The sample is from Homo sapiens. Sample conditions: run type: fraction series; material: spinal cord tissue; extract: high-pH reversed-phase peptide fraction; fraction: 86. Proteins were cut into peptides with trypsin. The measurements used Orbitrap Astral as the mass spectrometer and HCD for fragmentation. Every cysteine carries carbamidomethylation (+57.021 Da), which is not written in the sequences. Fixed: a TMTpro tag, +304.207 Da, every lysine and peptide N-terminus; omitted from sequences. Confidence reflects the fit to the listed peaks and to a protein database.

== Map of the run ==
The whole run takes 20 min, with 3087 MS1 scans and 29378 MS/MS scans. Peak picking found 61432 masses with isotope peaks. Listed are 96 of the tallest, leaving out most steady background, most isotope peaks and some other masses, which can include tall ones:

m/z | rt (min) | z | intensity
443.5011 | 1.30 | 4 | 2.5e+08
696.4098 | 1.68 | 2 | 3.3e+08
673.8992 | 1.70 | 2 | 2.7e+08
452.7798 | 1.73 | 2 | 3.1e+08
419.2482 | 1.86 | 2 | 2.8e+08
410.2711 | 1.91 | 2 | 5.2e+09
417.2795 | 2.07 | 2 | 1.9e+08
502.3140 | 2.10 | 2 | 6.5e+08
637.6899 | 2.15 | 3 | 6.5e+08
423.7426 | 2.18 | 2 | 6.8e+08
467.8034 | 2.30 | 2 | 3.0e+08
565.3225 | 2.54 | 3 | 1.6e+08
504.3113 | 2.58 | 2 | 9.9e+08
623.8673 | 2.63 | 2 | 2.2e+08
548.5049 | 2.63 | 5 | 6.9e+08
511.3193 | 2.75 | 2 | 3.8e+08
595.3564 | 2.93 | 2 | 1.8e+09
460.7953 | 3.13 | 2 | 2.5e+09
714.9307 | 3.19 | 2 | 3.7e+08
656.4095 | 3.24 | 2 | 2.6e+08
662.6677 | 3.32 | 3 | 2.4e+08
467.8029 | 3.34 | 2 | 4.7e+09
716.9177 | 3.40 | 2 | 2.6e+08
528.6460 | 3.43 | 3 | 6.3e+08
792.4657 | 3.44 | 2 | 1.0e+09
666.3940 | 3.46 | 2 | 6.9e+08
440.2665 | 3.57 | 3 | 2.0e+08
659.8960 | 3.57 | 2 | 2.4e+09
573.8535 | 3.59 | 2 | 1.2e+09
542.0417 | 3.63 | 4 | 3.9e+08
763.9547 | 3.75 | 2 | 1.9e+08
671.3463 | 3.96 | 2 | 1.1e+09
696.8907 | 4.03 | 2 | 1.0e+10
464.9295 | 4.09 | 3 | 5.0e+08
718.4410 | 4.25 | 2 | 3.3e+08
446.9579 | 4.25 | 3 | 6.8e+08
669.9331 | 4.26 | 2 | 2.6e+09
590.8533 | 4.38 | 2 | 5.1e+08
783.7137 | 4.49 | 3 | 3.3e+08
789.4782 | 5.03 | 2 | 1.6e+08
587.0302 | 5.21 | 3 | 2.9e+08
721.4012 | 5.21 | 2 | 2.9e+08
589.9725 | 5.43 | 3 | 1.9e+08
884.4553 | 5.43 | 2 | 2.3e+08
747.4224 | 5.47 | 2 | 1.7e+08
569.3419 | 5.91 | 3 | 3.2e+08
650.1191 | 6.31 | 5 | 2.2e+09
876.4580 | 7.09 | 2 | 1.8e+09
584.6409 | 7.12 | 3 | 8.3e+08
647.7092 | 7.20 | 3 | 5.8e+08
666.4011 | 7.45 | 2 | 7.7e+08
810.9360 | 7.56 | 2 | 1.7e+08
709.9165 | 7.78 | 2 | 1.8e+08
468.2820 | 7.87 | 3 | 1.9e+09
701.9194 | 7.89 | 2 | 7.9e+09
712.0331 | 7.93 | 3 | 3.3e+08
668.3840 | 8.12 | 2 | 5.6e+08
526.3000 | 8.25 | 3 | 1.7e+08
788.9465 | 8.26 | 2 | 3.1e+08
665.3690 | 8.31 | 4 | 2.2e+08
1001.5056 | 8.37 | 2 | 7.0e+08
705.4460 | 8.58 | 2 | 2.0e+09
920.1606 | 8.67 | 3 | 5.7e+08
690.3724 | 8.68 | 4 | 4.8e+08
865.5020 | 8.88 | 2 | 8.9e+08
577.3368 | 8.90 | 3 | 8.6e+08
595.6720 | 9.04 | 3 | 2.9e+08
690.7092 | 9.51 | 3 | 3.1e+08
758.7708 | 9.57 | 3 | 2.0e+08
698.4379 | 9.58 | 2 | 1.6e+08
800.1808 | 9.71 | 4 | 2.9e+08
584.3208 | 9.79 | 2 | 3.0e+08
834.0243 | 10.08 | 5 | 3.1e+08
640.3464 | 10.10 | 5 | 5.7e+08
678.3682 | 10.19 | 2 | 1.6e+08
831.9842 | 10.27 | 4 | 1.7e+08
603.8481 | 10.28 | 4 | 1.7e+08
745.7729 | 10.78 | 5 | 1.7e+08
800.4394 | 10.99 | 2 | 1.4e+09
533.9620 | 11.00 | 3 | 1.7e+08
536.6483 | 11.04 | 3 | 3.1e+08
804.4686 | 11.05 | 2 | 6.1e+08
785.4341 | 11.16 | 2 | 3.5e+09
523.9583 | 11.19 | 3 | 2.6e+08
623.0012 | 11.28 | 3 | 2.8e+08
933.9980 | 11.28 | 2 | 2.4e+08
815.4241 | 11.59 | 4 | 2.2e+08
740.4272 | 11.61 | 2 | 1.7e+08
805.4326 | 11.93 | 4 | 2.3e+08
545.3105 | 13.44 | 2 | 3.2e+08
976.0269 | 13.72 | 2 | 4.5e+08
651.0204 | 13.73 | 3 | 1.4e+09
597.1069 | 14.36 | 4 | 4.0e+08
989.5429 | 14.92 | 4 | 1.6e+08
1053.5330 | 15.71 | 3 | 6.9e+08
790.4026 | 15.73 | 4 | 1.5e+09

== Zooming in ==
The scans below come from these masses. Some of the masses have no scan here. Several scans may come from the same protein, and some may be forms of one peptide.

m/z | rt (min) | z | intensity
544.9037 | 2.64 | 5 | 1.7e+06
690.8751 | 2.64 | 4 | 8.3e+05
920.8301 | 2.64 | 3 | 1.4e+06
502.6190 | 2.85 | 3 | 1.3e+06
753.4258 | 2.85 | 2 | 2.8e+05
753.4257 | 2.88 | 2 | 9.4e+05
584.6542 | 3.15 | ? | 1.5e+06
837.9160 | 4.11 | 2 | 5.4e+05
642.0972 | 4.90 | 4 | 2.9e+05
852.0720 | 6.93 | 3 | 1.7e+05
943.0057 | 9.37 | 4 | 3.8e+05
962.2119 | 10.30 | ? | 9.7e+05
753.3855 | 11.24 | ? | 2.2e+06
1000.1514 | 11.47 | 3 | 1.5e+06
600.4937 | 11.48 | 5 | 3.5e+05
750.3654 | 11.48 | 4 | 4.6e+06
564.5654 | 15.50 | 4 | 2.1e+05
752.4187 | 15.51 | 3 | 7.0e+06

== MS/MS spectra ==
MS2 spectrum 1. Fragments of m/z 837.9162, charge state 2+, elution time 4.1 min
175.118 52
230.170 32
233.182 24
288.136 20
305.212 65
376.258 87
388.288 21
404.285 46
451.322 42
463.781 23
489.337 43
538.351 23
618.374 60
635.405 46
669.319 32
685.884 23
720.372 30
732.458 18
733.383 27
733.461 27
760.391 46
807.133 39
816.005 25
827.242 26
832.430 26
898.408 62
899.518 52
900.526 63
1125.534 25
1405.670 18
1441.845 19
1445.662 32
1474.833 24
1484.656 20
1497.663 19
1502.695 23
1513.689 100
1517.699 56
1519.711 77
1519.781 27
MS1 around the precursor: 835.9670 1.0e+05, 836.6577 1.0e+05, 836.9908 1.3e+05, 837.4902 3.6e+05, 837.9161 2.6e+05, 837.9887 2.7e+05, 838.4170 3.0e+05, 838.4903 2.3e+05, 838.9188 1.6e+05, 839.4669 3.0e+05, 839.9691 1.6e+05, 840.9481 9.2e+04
Likeliest peptide: VCSSCPVGTFTR - fairly high, 90%
Protein: Tumor necrosis factor receptor superfamily member 21 (TNFRSF21, O75509)
Annotated peaks: {"175.118": "y1", "305.212": "tag ion", "404.285": "b1", "720.372": "b4-H2O", "760.391": "y7-NH3", "898.408": "b5"}

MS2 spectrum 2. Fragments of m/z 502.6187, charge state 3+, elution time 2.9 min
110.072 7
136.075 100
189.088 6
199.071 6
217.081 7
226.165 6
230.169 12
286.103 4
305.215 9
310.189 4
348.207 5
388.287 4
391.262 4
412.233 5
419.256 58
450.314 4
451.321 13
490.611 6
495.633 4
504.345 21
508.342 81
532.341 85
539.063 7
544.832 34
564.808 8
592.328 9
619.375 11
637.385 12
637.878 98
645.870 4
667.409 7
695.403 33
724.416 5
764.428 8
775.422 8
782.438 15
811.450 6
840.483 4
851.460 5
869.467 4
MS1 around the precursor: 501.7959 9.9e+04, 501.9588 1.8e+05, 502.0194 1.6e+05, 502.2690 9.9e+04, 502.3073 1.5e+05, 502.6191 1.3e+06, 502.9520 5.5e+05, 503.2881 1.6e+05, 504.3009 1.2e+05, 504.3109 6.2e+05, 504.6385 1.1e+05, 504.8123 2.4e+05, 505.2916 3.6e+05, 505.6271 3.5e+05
Likeliest peptide: NLYSSEGK - high, 99%
Protein: ATP-dependent 6-phosphofructokinase, liver type (PFKL, P17858)
Annotated peaks: {"136.075": "Y immonium", "189.088": "internal SE-CO", "199.071": "internal SE-H2O", "217.081": "internal SE", "226.165": "y1++", "305.215": "tag ion", "310.189": "y3-H2O++", "391.262": "a1", "419.256": "b1", "451.321": "y1", "504.345": "a2", "508.342": "y2", "532.341": "b2", "619.375": "y3-H2O", "637.385": "y3", "667.409": "a3", "695.403": "b3", "724.416": "y4", "764.428": "b4-H2O", "782.438": "b4", "811.450": "y5", "851.460": "b5-H2O", "869.467": "b5"}

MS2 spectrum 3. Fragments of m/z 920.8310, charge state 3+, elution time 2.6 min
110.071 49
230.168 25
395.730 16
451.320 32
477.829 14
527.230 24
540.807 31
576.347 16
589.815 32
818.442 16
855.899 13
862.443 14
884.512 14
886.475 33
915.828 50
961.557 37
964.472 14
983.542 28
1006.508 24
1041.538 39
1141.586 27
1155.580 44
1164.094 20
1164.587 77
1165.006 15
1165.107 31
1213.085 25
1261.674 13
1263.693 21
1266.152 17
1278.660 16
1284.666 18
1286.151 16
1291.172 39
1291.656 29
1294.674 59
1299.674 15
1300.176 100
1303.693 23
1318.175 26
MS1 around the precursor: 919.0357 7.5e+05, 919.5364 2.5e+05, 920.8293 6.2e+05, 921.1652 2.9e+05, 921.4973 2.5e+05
Likeliest peptide: RDQNYPGAIAIHHPNVAEK with a sodium ion in place of a proton (+21.982 Da) (unlocalised) - very low, 30%
Protein: Protease 1 (P15636, Achromobacter lyticus), a common contaminant, if the peptide is right
Annotated peaks: {"110.071": "H immonium", "451.320": "y1", "576.347": "b2", "818.442": "b4", "964.472": "b5-NH3", "983.542": "y6", "1141.586": "y18-H2O++", "1155.580": "b18++"}

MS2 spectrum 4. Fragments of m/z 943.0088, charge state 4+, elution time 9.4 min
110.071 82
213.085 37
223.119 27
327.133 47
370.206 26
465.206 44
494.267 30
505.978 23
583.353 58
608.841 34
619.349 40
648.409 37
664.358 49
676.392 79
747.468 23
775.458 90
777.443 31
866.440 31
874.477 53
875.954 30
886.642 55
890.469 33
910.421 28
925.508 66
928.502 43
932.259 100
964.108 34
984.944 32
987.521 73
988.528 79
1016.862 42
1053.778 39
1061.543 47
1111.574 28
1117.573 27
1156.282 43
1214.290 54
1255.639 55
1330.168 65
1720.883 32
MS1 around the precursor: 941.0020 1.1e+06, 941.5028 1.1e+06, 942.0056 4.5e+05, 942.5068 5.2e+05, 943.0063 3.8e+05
Likeliest peptide: SLGNVIHPDVVVNGGQDQSKEPPYGADVLR - low, 60%
Protein: Isoleucine--tRNA ligase, mitochondrial (IARS2, Q9NSE4), if the peptide is right
Annotated peaks: {"110.071": "H immonium", "370.206": "internal VVNG", "494.267": "y9++", "619.349": "b9++", "676.392": "b4", "747.468": "a5", "775.458": "b5", "777.443": "internal QSKE", "890.469": "y8", "987.521": "y9", "988.528": "y9 isotope"}

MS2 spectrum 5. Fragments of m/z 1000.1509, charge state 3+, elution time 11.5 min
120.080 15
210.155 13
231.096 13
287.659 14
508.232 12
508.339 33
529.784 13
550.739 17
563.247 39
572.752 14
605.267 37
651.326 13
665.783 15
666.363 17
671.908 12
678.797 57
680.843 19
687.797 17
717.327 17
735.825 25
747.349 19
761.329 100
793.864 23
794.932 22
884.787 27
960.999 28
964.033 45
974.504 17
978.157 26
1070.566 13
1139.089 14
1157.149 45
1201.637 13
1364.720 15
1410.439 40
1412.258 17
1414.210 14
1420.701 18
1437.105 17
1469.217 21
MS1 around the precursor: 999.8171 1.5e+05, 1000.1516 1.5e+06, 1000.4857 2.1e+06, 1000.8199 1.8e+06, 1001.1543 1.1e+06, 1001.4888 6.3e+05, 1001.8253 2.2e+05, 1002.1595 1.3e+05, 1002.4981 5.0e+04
Likeliest peptide: CHDYYTTEFLYNLYSSEGK - fairly high, 90%
Protein: ATP-dependent 6-phosphofructokinase, liver type (PFKL, P17858)
Annotated peaks: {"120.080": "F immonium", "508.339": "y2", "572.752": "b6++", "678.797": "b8-H2O++", "687.797": "b8++", "717.327": "b3", "761.329": "b9++", "974.504": "y6", "1070.566": "y7-NH3", "1201.637": "y8"}

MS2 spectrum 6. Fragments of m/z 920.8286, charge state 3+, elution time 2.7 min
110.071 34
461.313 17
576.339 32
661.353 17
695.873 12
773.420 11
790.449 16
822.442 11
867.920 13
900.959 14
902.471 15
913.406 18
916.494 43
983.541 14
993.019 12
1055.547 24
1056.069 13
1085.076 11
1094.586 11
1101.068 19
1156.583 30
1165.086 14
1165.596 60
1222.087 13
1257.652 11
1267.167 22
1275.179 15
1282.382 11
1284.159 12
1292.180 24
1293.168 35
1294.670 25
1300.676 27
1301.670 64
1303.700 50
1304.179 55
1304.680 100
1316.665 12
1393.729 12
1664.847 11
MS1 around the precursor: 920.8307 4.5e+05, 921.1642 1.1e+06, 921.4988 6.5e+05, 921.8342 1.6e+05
Likeliest peptide: RDQNYPGAIAIHHPNVAEK + a sodium ion in place of a proton (+21.982 Da) (site open) - very low, 35%
Protein: Protease 1 (P15636, Achromobacter lyticus), a common contaminant, if the peptide is right
Annotated peaks: {"110.071": "H immonium", "461.313": "b1", "576.339": "b2", "695.873": "b10++", "983.541": "y6", "1257.652": "y8"}

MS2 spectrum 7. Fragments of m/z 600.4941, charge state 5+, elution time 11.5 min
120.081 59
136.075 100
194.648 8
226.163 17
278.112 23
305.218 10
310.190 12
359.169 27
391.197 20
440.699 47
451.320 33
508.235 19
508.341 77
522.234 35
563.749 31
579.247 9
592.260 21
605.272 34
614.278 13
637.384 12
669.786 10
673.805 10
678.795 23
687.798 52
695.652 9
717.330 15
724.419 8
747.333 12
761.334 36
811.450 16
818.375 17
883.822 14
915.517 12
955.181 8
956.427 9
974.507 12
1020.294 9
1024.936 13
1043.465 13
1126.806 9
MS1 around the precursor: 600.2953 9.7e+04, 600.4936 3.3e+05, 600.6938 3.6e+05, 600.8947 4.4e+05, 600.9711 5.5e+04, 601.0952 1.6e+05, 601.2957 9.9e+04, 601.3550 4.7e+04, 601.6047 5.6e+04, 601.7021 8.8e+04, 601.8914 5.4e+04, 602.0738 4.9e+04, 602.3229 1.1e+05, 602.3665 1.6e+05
The same neutral mass as scan 5, in a different charge state and at about the same time. The peaks in common include scan 5's b3, b8++, b9++, y2 and y6.
Likeliest peptide: CHDYYTTEFLYNLYSSEGK - high, 99%
Protein: ATP-dependent 6-phosphofructokinase, liver type (PFKL, P17858)
Annotated peaks: {"120.081": "F immonium", "136.075": "Y immonium", "226.163": "y1++", "278.112": "internal YN", "310.190": "y3-H2O++", "359.169": "b3++", "391.197": "internal LYN", "440.699": "b4++", "451.320": "y1", "508.341": "y2", "522.234": "b5++", "563.749": "b6-H2O++", "614.278": "b7-H2O++", "637.384": "y3", "678.795": "b8-H2O++", "687.798": "b8++", "717.330": "b3", "724.419": "y4", "761.334": "b9++", "811.450": "y5", "956.427": "b12++", "974.507": "y6", "1043.465": "b5"}

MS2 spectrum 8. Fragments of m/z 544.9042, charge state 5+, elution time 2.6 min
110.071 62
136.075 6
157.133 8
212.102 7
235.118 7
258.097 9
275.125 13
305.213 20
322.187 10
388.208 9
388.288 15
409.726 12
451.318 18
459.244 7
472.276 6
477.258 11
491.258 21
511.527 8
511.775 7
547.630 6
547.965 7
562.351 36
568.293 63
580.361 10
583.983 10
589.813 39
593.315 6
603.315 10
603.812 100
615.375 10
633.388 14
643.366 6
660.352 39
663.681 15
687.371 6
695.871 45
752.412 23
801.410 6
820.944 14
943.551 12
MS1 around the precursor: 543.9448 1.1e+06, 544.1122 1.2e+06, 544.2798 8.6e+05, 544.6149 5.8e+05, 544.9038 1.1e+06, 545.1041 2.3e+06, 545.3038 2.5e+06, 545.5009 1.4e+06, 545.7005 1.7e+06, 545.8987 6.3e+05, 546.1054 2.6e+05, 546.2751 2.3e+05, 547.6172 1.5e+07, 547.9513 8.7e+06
Likeliest peptide: RDQNYPGAIAIHHPNVAE[-18.0106]K - fairly high, 90%
Protein: Protease 1 (P15636, Achromobacter lyticus), a common contaminant
Annotated peaks: {"110.071": "H immonium", "136.075": "Y immonium", "212.102": "internal PN", "235.118": "internal HP", "275.125": "internal HH", "305.213": "tag ion", "322.187": "internal AIH", "388.208": "internal IHH", "409.726": "b4++", "451.318": "y1", "459.244": "internal AIHH", "472.276": "y6++", "491.258": "b5++", "547.630": "b12+++", "547.965": "b12+++ isotope", "562.351": "y2", "568.293": "b7++", "593.315": "b13+++", "603.812": "b8++", "615.375": "y3-H2O", "633.388": "y3", "660.352": "b9++", "663.681": "b15+++", "687.371": "b3-NH3", "695.871": "b10++", "752.412": "b11++", "801.410": "b4-NH3", "820.944": "b12++", "943.551": "y6"}

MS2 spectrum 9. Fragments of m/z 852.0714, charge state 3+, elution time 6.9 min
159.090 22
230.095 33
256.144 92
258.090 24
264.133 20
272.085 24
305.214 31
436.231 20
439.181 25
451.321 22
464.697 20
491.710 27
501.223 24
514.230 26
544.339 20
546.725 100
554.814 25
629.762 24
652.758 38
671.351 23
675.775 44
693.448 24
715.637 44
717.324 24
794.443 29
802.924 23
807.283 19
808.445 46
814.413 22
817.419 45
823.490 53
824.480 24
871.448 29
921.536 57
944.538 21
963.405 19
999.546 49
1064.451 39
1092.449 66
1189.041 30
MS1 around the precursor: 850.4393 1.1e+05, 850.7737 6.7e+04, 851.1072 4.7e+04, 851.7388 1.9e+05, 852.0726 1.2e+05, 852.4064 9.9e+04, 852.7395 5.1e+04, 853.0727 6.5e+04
Likeliest peptide: CHDCSQPCPWPMIEK at M+1 - high, 99%
Protein: Tumor necrosis factor receptor superfamily member 21 (TNFRSF21, O75509)
Annotated peaks: {"159.090": "W immonium", "305.214": "tag ion", "439.181": "b4++", "451.321": "y1", "546.725": "b6++", "693.448": "y3", "717.324": "b3", "824.480": "y4", "921.536": "y5", "1064.451": "a6", "1092.449": "b6"}

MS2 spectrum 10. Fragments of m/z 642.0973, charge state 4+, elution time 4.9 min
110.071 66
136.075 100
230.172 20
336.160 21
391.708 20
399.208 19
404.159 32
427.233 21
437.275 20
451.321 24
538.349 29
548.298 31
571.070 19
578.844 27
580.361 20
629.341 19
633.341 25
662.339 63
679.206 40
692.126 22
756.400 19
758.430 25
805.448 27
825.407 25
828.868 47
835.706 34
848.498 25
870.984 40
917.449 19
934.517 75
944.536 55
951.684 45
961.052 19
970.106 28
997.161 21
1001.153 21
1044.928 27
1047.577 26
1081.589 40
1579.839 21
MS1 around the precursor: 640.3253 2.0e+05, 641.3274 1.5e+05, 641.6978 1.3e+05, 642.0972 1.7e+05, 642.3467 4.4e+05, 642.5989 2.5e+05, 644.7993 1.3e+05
Likeliest peptide: DQNYPGAIAIHHPN[-17.0265]VAEK - very low, 35%
Protein: Protease 1 (P15636, Achromobacter lyticus), a common contaminant, if the peptide is right
Annotated peaks: {"110.071": "H immonium", "136.075": "Y immonium", "451.321": "y1", "548.298": "b2", "580.361": "y2", "662.339": "b3", "758.430": "y11++", "825.407": "b4", "870.984": "y14++", "944.536": "y6", "1081.589": "y7"}

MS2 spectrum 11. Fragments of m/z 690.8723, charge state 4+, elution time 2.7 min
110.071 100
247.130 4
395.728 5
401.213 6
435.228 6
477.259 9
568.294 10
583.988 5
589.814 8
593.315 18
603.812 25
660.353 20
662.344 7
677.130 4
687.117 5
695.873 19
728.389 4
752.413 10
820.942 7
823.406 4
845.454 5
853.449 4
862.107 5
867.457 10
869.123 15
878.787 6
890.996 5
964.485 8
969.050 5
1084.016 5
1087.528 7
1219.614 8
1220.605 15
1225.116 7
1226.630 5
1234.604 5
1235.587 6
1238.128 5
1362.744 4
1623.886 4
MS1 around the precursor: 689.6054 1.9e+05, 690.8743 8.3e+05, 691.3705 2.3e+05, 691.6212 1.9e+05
Likeliest peptide: RDQNYPGAIAIHHPNVAEK + a sodium ion in place of a proton (+21.982 Da) (site open) - low, 40%
Protein: Protease 1 (P15636, Achromobacter lyticus), a common contaminant, if the peptide is right
Annotated peaks: {"110.071": "H immonium", "401.213": "b4-NH3++", "568.294": "b7++", "593.315": "b13+++", "603.812": "b8++", "660.353": "b9++", "695.873": "b10++", "752.413": "b11++", "820.942": "b12++", "964.485": "b5-NH3"}

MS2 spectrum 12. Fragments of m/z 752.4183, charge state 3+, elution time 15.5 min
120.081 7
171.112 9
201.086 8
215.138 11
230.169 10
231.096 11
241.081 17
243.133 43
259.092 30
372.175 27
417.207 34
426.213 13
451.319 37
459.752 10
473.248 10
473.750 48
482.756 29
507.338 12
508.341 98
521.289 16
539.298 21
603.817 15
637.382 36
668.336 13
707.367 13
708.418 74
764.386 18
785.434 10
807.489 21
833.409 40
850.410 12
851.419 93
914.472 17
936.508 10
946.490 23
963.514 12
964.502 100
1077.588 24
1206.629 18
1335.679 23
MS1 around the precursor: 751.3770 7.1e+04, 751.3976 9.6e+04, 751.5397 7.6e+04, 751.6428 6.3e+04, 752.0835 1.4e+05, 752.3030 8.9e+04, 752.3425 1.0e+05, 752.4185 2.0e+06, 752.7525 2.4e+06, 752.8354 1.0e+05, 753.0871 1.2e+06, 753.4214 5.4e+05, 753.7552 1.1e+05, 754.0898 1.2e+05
Likeliest peptide: SEWGSLLEELVAEGK - high, 99%
Protein: ATP-dependent 6-phosphofructokinase, liver type (PFKL, P17858)
Annotated peaks: {"171.112": "internal VA", "201.086": "internal AE", "215.138": "internal LE-CO", "231.096": "internal EE-CO", "241.081": "internal EE-H2O", "243.133": "internal LE", "259.092": "internal EE", "372.175": "internal LEE", "451.319": "y1", "508.341": "y2", "521.289": "b2", "637.382": "y3", "707.367": "b3", "708.418": "y4", "764.386": "b4", "807.489": "y5", "833.409": "b5-H2O", "851.419": "b5", "936.508": "a6", "946.490": "b6-H2O", "964.502": "b6", "1077.588": "b7", "1206.629": "b8", "1335.679": "b9"}

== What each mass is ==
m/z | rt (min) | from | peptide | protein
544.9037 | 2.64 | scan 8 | RDQNYPGAIAIHHPNVAE[-18.0106]K | Protease 1 (P15636) of Achromobacter lyticus, a contaminant
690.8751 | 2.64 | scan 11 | RDQNYPGAIAIHHPNVAEK + a sodium ion in place of a proton (+21.982 Da) (site open) (only a guess) | Protease 1 (P15636) of Achromobacter lyticus, a contaminant, if the peptide is right
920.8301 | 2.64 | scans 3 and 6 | RDQNYPGAIAIHHPNVAEK, carrying a sodium ion in place of a proton (+21.982 Da) at an undetermined site (only a guess) | Protease 1 (P15636) of Achromobacter lyticus, a contaminant, if the peptide is right
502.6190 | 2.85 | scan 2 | NLYSSEGK | PFKL
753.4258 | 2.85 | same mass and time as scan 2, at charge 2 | NLYSSEGK | PFKL
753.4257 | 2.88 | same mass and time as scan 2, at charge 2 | NLYSSEGK | PFKL
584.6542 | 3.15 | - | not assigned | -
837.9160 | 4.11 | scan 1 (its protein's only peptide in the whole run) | VCSSCPVGTFTR | TNFRSF21 (rests on one peptide)
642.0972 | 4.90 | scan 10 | DQNYPGAIAIHHPN[-17.0265]VAEK (only a guess) | Protease 1 (P15636) of Achromobacter lyticus, a contaminant, if the peptide is right
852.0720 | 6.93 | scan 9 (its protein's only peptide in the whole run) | CHDCSQPCPWPMIEK at M+1 | TNFRSF21 (rests on one peptide)
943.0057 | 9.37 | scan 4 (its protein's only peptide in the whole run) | SLGNVIHPDVVVNGGQDQSKEPPYGADVLR (uncertain) | IARS2, if the peptide is right (rests on one peptide)
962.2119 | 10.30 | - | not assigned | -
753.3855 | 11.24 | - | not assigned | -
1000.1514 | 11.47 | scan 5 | CHDYYTTEFLYNLYSSEGK | PFKL
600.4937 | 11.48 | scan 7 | CHDYYTTEFLYNLYSSEGK | PFKL
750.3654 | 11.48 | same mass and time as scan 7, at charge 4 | CHDYYTTEFLYNLYSSEGK | PFKL
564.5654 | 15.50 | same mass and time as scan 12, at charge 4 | SEWGSLLEELVAEGK | PFKL
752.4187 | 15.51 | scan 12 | SEWGSLLEELVAEGK | PFKL

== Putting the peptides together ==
- Scans 1 and 9: 2 peptides of Tumor necrosis factor receptor superfamily member 21 (TNFRSF21, O75509). These scans cover residues 87-98 and 106-120 of its 655 residues.
- Scans 2, 5, 7 and 12: 3 peptides of ATP-dependent 6-phosphofructokinase, liver type (PFKL, P17858). These scans cover residues 130-144 and 630-648 of its 780 residues.